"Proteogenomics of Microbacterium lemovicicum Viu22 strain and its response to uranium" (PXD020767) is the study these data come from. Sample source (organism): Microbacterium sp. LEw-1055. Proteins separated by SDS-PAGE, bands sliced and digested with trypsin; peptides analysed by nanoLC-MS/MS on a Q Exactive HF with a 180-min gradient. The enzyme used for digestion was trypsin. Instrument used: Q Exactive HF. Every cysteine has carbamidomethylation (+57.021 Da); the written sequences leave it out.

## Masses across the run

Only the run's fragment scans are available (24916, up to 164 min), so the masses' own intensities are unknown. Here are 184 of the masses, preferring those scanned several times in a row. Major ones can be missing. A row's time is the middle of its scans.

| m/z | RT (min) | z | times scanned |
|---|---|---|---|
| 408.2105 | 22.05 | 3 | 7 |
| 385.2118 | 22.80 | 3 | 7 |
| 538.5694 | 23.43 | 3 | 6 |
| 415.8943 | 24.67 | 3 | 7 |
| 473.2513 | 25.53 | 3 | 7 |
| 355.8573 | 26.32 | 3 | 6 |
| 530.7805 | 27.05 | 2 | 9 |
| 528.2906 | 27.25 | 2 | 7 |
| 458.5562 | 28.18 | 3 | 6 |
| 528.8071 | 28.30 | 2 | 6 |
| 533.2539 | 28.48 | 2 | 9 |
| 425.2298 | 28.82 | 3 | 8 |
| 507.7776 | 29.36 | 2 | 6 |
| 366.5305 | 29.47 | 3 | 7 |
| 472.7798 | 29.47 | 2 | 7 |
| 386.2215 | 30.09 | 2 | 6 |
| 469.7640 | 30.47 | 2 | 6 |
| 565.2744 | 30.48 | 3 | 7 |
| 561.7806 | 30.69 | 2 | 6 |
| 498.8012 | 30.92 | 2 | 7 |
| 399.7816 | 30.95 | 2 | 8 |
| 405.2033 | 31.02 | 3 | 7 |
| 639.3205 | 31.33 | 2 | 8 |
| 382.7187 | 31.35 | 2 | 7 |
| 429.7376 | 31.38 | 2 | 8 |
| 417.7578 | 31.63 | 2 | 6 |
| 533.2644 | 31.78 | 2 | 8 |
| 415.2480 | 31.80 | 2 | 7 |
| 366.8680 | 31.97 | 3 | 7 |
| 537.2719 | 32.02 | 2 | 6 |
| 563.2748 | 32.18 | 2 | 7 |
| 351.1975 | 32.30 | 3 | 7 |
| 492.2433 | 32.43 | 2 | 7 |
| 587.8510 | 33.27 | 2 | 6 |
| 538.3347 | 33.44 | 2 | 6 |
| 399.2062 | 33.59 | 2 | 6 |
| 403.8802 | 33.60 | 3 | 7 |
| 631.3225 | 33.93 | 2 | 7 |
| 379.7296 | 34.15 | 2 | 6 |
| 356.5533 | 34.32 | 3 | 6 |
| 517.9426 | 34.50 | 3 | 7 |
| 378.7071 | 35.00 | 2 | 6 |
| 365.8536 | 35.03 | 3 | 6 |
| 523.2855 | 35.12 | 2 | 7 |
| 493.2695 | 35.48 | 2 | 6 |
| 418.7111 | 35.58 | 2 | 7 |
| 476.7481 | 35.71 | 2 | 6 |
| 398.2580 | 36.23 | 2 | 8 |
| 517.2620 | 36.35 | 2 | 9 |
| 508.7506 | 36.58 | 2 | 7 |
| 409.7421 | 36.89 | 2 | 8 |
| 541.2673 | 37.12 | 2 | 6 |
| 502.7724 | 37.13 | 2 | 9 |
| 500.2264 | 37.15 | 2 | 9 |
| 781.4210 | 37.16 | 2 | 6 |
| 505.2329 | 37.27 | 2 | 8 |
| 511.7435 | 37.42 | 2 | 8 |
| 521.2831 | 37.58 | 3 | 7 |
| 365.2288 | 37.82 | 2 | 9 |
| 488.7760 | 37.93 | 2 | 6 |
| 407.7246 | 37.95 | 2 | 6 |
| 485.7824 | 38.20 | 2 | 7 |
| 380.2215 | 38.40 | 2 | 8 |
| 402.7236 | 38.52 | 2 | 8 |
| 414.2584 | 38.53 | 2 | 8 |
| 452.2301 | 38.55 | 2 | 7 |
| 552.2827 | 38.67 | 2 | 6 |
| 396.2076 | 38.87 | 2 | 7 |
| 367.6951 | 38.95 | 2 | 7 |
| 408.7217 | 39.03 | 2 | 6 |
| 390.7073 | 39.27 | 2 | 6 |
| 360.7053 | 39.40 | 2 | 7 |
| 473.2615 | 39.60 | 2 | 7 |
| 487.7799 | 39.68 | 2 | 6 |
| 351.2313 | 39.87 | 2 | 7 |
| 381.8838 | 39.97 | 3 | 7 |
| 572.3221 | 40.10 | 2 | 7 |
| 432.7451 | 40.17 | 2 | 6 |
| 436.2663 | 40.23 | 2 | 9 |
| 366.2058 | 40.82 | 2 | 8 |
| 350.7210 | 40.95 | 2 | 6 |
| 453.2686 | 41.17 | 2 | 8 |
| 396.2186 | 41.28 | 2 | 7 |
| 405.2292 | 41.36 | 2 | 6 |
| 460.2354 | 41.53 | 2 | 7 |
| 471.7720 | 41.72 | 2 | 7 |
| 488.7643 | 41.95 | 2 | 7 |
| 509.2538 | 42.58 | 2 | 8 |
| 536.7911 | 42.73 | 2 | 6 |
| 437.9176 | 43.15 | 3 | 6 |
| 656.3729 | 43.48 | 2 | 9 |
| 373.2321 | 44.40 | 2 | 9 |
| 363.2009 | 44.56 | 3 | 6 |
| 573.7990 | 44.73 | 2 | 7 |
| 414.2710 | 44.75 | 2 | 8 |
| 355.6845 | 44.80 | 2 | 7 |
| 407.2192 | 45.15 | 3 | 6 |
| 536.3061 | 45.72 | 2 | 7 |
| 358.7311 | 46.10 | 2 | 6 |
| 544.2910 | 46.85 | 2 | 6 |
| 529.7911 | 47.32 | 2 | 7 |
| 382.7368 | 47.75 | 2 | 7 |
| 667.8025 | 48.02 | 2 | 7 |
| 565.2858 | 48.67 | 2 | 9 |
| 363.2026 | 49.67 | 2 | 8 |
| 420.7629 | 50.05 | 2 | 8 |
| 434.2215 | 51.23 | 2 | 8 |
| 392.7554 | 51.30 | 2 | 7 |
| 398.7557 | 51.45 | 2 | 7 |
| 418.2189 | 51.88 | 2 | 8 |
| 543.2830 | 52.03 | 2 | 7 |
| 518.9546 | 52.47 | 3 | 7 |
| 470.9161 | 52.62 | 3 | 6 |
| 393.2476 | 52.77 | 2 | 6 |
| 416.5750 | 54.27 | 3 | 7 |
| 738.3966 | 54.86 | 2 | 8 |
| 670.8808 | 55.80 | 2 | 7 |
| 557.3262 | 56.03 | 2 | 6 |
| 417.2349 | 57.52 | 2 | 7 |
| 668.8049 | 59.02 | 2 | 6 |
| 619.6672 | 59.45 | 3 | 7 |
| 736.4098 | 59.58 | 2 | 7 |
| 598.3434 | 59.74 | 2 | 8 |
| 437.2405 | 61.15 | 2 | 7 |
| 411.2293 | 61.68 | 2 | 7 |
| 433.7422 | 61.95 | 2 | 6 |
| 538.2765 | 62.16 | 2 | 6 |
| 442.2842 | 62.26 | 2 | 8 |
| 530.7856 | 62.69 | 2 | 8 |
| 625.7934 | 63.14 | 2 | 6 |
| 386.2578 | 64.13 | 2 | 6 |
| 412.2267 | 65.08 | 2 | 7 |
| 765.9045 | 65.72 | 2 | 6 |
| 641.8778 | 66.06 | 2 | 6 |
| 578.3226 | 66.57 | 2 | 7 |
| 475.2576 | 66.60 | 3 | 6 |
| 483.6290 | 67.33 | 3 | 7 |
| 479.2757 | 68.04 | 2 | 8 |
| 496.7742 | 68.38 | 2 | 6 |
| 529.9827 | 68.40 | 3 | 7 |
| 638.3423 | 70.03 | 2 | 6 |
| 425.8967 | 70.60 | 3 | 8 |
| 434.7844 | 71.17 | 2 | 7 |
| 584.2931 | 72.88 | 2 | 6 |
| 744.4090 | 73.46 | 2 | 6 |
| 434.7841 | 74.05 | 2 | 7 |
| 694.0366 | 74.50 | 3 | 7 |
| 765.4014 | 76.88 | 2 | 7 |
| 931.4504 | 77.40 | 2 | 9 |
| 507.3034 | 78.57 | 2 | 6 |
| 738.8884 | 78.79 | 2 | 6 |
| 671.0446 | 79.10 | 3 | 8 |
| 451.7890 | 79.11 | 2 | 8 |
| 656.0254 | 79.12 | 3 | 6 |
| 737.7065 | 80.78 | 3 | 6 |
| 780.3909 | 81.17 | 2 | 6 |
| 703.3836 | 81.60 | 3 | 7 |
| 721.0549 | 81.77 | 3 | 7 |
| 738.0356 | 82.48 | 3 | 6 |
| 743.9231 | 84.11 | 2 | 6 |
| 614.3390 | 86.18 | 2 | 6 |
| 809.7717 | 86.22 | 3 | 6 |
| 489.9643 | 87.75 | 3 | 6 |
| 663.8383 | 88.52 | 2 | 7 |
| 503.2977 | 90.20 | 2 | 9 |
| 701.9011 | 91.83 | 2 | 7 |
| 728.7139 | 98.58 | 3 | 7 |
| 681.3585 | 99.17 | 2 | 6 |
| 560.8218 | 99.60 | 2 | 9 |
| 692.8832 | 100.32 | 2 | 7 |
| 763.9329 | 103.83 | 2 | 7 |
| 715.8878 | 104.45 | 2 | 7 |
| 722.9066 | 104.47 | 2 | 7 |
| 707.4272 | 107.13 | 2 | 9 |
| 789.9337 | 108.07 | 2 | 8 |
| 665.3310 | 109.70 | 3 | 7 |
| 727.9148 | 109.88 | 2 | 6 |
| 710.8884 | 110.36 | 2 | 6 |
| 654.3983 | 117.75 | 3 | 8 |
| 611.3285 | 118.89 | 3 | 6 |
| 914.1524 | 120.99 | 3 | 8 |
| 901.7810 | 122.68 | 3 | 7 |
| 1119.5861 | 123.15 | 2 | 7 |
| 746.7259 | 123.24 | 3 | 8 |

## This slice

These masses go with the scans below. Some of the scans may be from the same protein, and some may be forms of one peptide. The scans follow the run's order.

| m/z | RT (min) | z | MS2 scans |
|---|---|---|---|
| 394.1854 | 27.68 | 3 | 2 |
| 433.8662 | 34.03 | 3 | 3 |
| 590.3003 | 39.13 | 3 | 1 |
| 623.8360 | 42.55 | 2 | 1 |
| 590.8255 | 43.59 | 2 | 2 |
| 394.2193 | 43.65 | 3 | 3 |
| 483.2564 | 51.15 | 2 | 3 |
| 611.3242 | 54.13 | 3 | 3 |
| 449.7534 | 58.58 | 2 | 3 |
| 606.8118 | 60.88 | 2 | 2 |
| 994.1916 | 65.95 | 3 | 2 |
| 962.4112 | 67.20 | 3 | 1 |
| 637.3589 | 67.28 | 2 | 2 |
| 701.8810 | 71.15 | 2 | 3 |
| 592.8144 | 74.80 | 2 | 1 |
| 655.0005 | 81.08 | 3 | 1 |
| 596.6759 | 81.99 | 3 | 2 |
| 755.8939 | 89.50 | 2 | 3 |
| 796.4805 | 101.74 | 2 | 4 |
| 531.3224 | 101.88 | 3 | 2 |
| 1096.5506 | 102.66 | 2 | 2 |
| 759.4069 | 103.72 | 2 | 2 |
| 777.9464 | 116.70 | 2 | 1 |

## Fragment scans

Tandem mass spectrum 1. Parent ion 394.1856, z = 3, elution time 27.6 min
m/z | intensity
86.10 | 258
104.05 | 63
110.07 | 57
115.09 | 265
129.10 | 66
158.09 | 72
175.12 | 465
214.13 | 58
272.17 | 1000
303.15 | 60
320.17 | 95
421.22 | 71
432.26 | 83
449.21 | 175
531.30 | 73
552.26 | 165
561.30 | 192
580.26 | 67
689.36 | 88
Peak labels: [(104.05, "M immonium"), (158.09, "y1-NH3"), (175.12, "y1"), (272.17, "y2"), (303.15, "b2-NH3"), (320.17, "b2"), (421.22, "a3"), (449.21, "b3"), (552.26, "a4"), (580.26, "b4")]
Assignment: YREMVDDPR
Posterior probability: 99%
Other candidates: none found
Source protein: Ribonucleoside-diphosphate reductase (NS220_17100, A0A147ESZ2, Microbacterium testaceum)

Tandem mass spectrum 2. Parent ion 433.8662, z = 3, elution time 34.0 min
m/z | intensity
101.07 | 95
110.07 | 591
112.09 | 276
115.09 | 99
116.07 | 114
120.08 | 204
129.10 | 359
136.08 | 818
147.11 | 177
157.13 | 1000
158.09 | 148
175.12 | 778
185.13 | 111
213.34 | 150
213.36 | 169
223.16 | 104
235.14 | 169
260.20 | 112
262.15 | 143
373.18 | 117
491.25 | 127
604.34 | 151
Peak labels: none
Assignment: no reliable match

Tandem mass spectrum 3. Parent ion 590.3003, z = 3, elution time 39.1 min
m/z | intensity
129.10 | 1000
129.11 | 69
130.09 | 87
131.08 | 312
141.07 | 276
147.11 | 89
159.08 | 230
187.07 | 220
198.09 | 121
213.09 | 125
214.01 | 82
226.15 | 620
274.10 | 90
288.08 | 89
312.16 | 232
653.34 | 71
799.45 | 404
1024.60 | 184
Peak labels: [(129.10, "y1-H2O"), (130.09, "y1-NH3"), (131.08, "a2"), (141.07, "b2-H2O"), (147.11, "y1"), (159.08, "b2"), (198.09, "b3-H2O"), (274.10, "internal SGE"), (288.08, "internal DGD"), (653.34, "internal PFTHAV"), (799.45, "y7"), (1024.60, "y9")]
Assignment: ASGELDGDPKPFTHAVK
Posterior probability: 90%
Other candidates: none found

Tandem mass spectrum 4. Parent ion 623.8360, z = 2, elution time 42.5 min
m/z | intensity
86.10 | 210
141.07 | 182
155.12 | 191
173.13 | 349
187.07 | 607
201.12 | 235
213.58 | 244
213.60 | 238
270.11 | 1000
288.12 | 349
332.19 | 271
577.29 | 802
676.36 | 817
Peak labels: [(86.10, "L/I immonium"), (173.13, "internal TV-CO"), (187.07, "b2"), (201.12, "internal TV"), (270.11, "b3-H2O"), (288.12, "b3"), (332.19, "y4"), (577.29, "y7"), (676.36, "y8")]
Assignment: GETVAIVGSTGAGK
Posterior probability: 90%
Other candidates: none found
Source protein: Multidrug ABC transporter ATP-binding protein (MTE01_27480, A0A4Y3QQ55, Microbacterium testaceum)

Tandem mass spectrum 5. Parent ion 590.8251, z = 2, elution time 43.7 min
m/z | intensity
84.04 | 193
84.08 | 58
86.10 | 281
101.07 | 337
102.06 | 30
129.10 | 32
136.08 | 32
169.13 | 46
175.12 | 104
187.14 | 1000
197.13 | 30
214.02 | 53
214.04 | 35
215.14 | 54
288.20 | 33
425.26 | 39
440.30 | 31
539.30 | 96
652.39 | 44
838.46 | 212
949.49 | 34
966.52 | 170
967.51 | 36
Peak labels: [(84.04, "E-H2O immonium"), (86.10, "L/I immonium"), (101.07, "Q immonium"), (102.06, "E immonium"), (175.12, "y1"), (187.14, "a2"), (197.13, "b2-H2O"), (215.14, "b2"), (288.20, "y2"), (425.26, "y3"), (539.30, "y4"), (652.39, "y5"), (838.46, "y7"), (949.49, "y8-NH3"), (966.52, "y8")]
Assignment: TIQGEINHLR
Posterior probability: 99%
Other candidates: none found

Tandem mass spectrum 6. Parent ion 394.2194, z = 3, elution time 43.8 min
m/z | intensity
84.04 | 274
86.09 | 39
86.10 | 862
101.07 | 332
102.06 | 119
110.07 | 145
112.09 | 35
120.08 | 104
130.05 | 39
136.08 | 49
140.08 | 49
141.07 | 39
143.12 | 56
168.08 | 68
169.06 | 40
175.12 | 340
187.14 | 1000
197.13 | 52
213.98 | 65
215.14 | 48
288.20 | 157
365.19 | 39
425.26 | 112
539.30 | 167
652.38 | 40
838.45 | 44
The same neutral mass as scan 5, in a different charge state and at about the same time. Shared peaks include that scan's b2, y1, y2, y3, y4, y5 and y7.
Peak labels: [(84.04, "E-H2O immonium"), (86.10, "L/I immonium"), (101.07, "Q immonium"), (102.06, "E immonium"), (110.07, "H immonium"), (112.09, "R-NH3 immonium"), (175.12, "y1"), (187.14, "a2"), (197.13, "b2-H2O"), (215.14, "b2"), (288.20, "y2"), (425.26, "y3"), (539.30, "y4"), (652.38, "y5"), (838.45, "y7")]
Assignment: TIQGEINHLR
Posterior probability: 99%
Other candidates: none found

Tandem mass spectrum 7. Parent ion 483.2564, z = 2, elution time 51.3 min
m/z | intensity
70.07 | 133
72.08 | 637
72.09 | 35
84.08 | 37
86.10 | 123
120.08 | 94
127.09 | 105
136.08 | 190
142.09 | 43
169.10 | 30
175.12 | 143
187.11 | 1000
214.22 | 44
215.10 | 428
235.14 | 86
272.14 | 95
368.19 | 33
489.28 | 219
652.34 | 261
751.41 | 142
Peak labels: [(72.08, "V immonium"), (86.10, "L/I immonium"), (136.08, "Y immonium"), (175.12, "y1"), (187.11, "a2"), (215.10, "b2"), (272.14, "y2-NH3"), (489.28, "y4"), (652.34, "y5"), (751.41, "y6")]
Assignment: DVVYSLNR
Posterior probability: 99%
Other candidates: none found

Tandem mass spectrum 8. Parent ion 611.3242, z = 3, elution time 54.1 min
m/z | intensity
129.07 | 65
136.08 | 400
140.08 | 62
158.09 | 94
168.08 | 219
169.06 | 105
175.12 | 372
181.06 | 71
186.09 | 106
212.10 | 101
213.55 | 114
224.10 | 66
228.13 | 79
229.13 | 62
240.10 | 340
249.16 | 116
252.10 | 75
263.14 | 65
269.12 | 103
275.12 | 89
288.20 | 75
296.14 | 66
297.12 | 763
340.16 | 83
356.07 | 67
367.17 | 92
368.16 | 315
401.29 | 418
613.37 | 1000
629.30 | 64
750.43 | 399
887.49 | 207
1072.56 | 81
Peak labels: [(129.07, "internal GA"), (136.08, "Y immonium"), (158.09, "a2"), (168.08, "b2-H2O"), (169.06, "b2-NH3"), (175.12, "y1"), (186.09, "b2"), (228.13, "internal LN"), (229.13, "a3"), (240.10, "b3-NH3"), (263.14, "internal VY"), (275.12, "internal HH"), (288.20, "y2"), (296.14, "b4-H2O"), (297.12, "b4-NH3"), (367.17, "b5-H2O"), (368.16, "b5-NH3"), (401.29, "y3"), (613.37, "y5"), (629.30, "b7-H2O"), (750.43, "y6"), (887.49, "y7"), (1072.56, "y9")]
Assignment: QGAGAVYLNAHHPDILR
Posterior probability: 99%
Other candidates: none found
Source protein: Ribonucleoside-diphosphate reductase (NS220_17100, A0A147ESZ2, Microbacterium testaceum)

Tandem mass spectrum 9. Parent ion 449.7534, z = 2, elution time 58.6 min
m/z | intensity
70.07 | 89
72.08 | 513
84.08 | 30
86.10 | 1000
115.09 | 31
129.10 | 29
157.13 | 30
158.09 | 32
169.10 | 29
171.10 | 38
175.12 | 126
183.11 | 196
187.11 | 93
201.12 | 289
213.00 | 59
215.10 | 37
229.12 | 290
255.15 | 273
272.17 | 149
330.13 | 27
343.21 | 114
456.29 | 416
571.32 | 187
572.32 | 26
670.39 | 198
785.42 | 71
Peak labels: [(70.07, "P immonium"), (72.08, "V immonium"), (86.10, "L/I immonium"), (158.09, "y1-NH3"), (169.10, "internal AP"), (175.12, "y1"), (187.11, "internal DV-CO"), (201.12, "a2"), (215.10, "internal DV"), (229.12, "b2"), (255.15, "y2-NH3"), (272.17, "y2"), (330.13, "internal DVD"), (343.21, "y3"), (456.29, "y4"), (571.32, "y5"), (670.39, "y6")]
Assignment: LDVDLAPR
Posterior probability: 99%
Other candidates: none found

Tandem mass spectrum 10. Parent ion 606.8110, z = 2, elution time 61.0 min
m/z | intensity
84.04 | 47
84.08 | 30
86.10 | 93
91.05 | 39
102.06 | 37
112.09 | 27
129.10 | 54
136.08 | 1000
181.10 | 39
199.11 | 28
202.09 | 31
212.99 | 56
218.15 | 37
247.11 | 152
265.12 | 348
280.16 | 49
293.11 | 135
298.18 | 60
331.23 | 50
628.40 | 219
Peak labels: [(84.04, "E-H2O immonium"), (84.08, "K-NH3 immonium"), (86.10, "L/I immonium"), (102.06, "a1"), (129.10, "y1-H2O"), (136.08, "Y immonium"), (181.10, "internal PT-H2O"), (199.11, "internal PT"), (218.15, "y2"), (265.12, "a2"), (280.16, "internal PTV-H2O"), (293.11, "b2"), (298.18, "internal PTV"), (331.23, "y3"), (628.40, "y6")]
Assignment: EYYEPTVLAK
Posterior probability: 90%
Other candidates: none found
Source protein: Ribonucleoside-diphosphate reductase (NS220_17100, A0A147ESZ2, Microbacterium testaceum)

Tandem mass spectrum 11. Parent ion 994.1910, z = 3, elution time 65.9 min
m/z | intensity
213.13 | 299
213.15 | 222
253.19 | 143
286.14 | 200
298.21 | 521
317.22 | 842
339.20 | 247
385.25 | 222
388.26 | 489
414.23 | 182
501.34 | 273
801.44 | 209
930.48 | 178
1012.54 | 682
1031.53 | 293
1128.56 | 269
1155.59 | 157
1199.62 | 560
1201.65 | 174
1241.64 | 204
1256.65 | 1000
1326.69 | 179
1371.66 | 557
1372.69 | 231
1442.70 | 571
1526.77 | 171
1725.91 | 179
Peak labels: [(286.14, "internal GEV"), (298.21, "b3"), (317.22, "y3"), (385.25, "b4"), (388.26, "y4"), (414.23, "internal VEKG"), (501.34, "y5"), (801.44, "y8"), (930.48, "y9"), (1012.54, "b10"), (1031.53, "y10"), (1199.62, "y12"), (1256.65, "y13"), (1326.69, "b13"), (1371.66, "y14"), (1442.70, "y15")]
Assignment: VVVSAGDRVEKGEVIADGPATENGELALGK
Posterior probability: 90%
Other candidates: none found

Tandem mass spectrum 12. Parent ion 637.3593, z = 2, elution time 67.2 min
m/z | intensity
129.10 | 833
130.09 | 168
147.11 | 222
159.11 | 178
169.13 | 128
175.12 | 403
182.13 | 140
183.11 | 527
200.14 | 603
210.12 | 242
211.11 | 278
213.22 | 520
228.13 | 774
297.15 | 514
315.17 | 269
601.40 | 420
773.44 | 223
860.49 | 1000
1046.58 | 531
Peak labels: [(175.12, "y1"), (200.14, "a2"), (210.12, "b2-H2O"), (211.11, "b2-NH3"), (228.13, "b2"), (297.15, "b3-H2O"), (315.17, "b3"), (601.40, "y5"), (773.44, "y7"), (860.49, "y8"), (1046.58, "y10")]
Assignment: INSVSGDITVLR
Posterior probability: 99%
Other candidates: none found

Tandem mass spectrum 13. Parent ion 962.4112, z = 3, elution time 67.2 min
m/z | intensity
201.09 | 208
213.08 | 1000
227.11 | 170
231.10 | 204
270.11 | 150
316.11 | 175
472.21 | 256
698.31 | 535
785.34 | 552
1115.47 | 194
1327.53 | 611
Peak labels: [(201.09, "internal EA"), (227.11, "y2"), (231.10, "internal TE"), (270.11, "internal PDG"), (316.11, "internal AED"), (472.21, "y5"), (698.31, "y7"), (785.34, "y8"), (1327.53, "y14")]
Assignment: GLTEETEAAAEDAQAAPDGSADSPEGSTHA
Posterior probability: 60%
Other candidates: none of these, probability 40%

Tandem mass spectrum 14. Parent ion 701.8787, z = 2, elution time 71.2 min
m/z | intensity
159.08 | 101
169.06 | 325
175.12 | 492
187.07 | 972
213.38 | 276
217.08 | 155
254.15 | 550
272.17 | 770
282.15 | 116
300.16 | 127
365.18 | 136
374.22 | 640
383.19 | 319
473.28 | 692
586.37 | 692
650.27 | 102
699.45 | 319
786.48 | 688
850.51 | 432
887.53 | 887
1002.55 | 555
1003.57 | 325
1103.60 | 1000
Peak labels: [(159.08, "a2"), (169.06, "b2-H2O"), (175.12, "y1"), (187.07, "b2"), (217.08, "internal TD"), (282.15, "b3-H2O"), (300.16, "b3"), (374.22, "y3"), (383.19, "b4-H2O"), (473.28, "y4"), (586.37, "y5"), (699.45, "y6"), (786.48, "y7"), (887.53, "y8"), (1002.55, "y9"), (1103.60, "y10")]
Assignment: EGITDTSLIVAQR
Posterior probability: 99%
Other candidates: none found

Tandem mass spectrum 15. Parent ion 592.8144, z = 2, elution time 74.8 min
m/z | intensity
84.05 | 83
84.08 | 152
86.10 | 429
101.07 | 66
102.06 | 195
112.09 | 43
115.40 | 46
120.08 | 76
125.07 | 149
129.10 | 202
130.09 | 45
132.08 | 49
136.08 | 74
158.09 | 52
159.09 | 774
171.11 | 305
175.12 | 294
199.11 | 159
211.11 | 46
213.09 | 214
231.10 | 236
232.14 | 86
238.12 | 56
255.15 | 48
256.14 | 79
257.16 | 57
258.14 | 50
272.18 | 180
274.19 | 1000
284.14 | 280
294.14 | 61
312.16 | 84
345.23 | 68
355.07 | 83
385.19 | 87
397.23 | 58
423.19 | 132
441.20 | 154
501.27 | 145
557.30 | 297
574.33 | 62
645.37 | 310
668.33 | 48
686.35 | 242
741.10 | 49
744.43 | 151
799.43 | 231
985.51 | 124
Peak labels: [(84.05, "a1"), (86.10, "L/I immonium"), (101.07, "Q immonium"), (102.06, "E immonium"), (112.09, "R-NH3 immonium"), (158.09, "y1-NH3"), (175.12, "y1"), (211.11, "b2"), (232.14, "y2"), (294.14, "b3-H2O"), (312.16, "b3"), (345.23, "y3"), (423.19, "b4-H2O"), (441.20, "b4"), (557.30, "y5-NH3"), (574.33, "y5"), (645.37, "y6"), (744.43, "y7")]
Assignment: (pyro)-QVTEVATQIGR
Posterior probability: 90%
Other candidates: none found
Likely also present: TPWLEAPDVR, 2+, precursor 592.31. Ions: b2 199.11, y2 274.19, b3 385.19, y6 686.35, y7 799.43, y8 985.51

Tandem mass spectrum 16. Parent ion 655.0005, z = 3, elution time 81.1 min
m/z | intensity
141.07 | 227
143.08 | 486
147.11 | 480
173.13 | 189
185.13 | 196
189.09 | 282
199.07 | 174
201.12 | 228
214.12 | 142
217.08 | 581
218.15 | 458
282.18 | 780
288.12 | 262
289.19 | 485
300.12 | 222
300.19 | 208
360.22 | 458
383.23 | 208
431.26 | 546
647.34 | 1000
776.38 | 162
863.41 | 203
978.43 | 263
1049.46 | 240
Peak labels: [(143.08, "internal AA"), (147.11, "y1"), (173.13, "a2"), (185.13, "internal LA"), (189.09, "internal TS"), (199.07, "internal SE-H2O"), (201.12, "b2"), (214.12, "internal AAA"), (217.08, "internal SE"), (218.15, "y2"), (282.18, "b3-H2O"), (288.12, "internal SEA"), (289.19, "y3"), (300.19, "b3"), (360.22, "y4"), (431.26, "y5"), (647.34, "y7"), (776.38, "y8"), (863.41, "y9"), (978.43, "y10"), (1049.46, "y11")]
Assignment: LSVLTSELAADSESEAAAAK
Posterior probability: 99%
Other candidates: none found

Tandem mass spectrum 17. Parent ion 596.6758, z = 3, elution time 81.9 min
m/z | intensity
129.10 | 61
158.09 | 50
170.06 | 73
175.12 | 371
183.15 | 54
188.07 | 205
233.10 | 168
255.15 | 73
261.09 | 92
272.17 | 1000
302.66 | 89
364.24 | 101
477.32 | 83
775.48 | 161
Peak labels: [(158.09, "y1-NH3"), (175.12, "y1"), (255.15, "y2-NH3"), (272.17, "y2"), (364.24, "b3"), (477.32, "b4"), (775.48, "b7")]
Assignment: IIHLINAVGSVVNADPR
Posterior probability: 90%
Other candidates: none found

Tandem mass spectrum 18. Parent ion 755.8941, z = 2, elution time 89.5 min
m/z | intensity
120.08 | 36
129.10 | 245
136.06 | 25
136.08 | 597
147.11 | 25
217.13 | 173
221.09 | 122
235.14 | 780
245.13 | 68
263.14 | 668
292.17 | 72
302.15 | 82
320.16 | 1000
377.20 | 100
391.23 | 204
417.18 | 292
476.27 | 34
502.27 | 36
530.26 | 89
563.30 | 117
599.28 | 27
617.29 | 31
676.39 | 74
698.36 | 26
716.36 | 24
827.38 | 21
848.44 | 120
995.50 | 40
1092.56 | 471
Peak labels: [(120.08, "F immonium"), (129.10, "y1-H2O"), (136.08, "Y immonium"), (147.11, "y1"), (221.09, "internal YG"), (235.14, "a2"), (245.13, "b2-H2O"), (263.14, "b2"), (292.17, "a3"), (302.15, "b3-H2O"), (320.16, "b3"), (377.20, "y3"), (417.18, "internal PFGD"), (476.27, "y4"), (530.26, "internal PFGDI"), (563.30, "y5"), (617.29, "internal PFGDIS"), (676.39, "y6"), (848.44, "y8"), (995.50, "y9"), (1092.56, "y10")]
Assignment: VYGVPFGDISVTEK
Posterior probability: 99%
Other candidates: none found
Source protein: a variant or close relative of Ribonucleoside-diphosphate reductase (NS220_17100, A0A147ESZ2, Microbacterium testaceum)

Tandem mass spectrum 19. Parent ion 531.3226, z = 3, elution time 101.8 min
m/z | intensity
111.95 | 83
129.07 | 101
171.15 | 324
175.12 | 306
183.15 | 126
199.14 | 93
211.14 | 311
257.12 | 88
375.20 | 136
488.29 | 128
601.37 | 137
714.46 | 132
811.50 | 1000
Peak labels: [(171.15, "a2"), (175.12, "y1"), (183.15, "internal PL-CO"), (199.14, "b2"), (211.14, "internal PL"), (257.12, "internal QQ"), (375.20, "y3"), (488.29, "y4"), (601.37, "y5"), (714.46, "y6"), (811.50, "y7")]
Assignment: VVGGLQQVPLLLAER
Posterior probability: 99%
Other candidates: none found

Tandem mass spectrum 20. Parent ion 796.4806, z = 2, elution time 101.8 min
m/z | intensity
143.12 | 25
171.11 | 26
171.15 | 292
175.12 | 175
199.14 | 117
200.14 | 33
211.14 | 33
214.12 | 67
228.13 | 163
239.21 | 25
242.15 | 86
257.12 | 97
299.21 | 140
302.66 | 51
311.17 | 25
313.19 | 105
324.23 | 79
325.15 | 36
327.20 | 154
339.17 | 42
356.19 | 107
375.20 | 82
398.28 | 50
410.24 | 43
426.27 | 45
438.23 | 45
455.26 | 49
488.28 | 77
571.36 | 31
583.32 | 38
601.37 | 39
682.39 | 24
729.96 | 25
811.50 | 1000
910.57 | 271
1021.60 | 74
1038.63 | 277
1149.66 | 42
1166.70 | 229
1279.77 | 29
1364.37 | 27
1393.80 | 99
The same neutral mass as scan 19, at another charge and at about the same time. Shared peaks include that scan's b2, y1, y3, y4, y5 and y7.
Peak labels: [(143.12, "internal GL-CO"), (171.11, "internal GL"), (171.15, "a2"), (175.12, "y1"), (199.14, "b2"), (200.14, "internal QV-CO"), (211.14, "internal PL"), (214.12, "internal VGG"), (228.13, "internal QV"), (242.15, "internal LQ"), (257.12, "internal QQ"), (313.19, "b4"), (324.23, "internal PLL"), (327.20, "internal VGGL"), (356.19, "internal QQV"), (375.20, "y3"), (426.27, "b5"), (488.28, "y4"), (601.37, "y5"), (682.39, "b7"), (811.50, "y7"), (910.57, "y8"), (1021.60, "y9-NH3"), (1038.63, "y9"), (1149.66, "y10-NH3"), (1166.70, "y10"), (1279.77, "y11"), (1393.80, "y13")]
Assignment: VVGGLQQVPLLLAER
Posterior probability: 99%
Other candidates: none found

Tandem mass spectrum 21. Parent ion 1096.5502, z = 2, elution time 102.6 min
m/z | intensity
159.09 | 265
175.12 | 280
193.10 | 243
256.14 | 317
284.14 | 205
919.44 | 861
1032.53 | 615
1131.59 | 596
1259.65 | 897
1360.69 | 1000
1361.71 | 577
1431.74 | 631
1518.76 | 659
Peak labels: [(159.09, "W immonium"), (175.12, "y1"), (193.10, "a2"), (256.14, "internal PW-CO"), (284.14, "internal PW"), (919.44, "y9"), (1032.53, "y10"), (1131.59, "y11"), (1259.65, "y13"), (1360.69, "y14"), (1431.74, "y15"), (1518.76, "y16")]
Assignment: GYIGPWSATGAVLGEESATGIR
Posterior probability: 90%
Other candidates: none found

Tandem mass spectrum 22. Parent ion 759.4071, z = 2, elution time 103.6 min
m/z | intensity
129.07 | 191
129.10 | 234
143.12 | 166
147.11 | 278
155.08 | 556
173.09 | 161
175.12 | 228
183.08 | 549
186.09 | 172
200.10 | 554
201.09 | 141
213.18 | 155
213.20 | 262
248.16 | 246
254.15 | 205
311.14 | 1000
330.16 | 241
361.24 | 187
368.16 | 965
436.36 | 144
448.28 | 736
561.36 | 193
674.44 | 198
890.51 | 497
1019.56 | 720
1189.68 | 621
Peak labels: [(129.10, "y1-H2O"), (147.11, "y1"), (173.09, "a2"), (183.08, "b2-H2O"), (186.09, "internal QG"), (200.10, "internal AQ"), (201.09, "b2"), (248.16, "y2"), (311.14, "b3-H2O"), (330.16, "internal LES"), (361.24, "y3"), (368.16, "b4-H2O"), (448.28, "y4"), (561.36, "y5"), (674.44, "y6"), (890.51, "y8"), (1019.56, "y9"), (1189.68, "y11")]
Assignment: EAQGLESELLSLTK
Posterior probability: 99%
Other candidates: none found

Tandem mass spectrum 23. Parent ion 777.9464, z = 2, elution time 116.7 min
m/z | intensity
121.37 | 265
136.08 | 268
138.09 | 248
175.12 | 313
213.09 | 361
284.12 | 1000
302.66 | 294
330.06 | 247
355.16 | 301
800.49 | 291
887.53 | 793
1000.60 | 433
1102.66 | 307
Peak labels: [(175.12, "y1"), (284.12, "internal PDA"), (355.16, "internal PDAA"), (800.49, "y8"), (887.53, "y9"), (1000.60, "y10")]
Assignment: VPDAATLSSALAVLAR
Posterior probability: 90%
Other candidates: none found

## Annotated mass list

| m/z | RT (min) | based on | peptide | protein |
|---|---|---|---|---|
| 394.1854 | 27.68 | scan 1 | YREMVDDPR | Ribonucleoside-diphosphate reductase (A0A147ESZ2) |
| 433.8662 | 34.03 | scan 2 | unknown | - |
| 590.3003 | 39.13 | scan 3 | ASGELDGDPKPFTHAVK | - |
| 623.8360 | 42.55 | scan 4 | GETVAIVGSTGAGK | Multidrug ABC transporter ATP-binding protein (A0A4Y3QQ55) |
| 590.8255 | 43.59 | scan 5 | TIQGEINHLR | - |
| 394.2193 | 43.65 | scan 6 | TIQGEINHLR | - |
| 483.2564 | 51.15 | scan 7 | DVVYSLNR | - |
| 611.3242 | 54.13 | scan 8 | QGAGAVYLNAHHPDILR | Ribonucleoside-diphosphate reductase (A0A147ESZ2) |
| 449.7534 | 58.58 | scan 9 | LDVDLAPR | - |
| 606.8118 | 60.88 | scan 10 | EYYEPTVLAK | Ribonucleoside-diphosphate reductase (A0A147ESZ2) |
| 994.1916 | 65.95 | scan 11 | VVVSAGDRVEKGEVIADGPATENGELALGK | - |
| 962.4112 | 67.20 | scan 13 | GLTEETEAAAEDAQAAPDGSADSPEGSTHA (uncertain) | - |
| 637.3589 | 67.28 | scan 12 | INSVSGDITVLR | - |
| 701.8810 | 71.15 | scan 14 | EGITDTSLIVAQR | - |
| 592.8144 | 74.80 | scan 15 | (pyro)-QVTEVATQIGR | - |
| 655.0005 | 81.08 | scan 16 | LSVLTSELAADSESEAAAAK | - |
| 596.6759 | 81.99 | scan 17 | IIHLINAVGSVVNADPR | - |
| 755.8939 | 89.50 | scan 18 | VYGVPFGDISVTEK | a variant or close relative of Ribonucleoside-diphosphate reductase (A0A147ESZ2) |
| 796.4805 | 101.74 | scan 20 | VVGGLQQVPLLLAER | - |
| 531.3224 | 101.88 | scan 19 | VVGGLQQVPLLLAER | - |
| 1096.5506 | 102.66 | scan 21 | GYIGPWSATGAVLGEESATGIR | - |
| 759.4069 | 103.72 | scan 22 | EAQGLESELLSLTK | - |
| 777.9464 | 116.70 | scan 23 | VPDAATLSSALAVLAR | - |

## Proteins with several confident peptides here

- Scans 1, 8, 10 and 18: 4 peptides of Ribonucleoside-diphosphate reductase (NS220_17100, A0A147ESZ2, Microbacterium testaceum) or of its close relatives.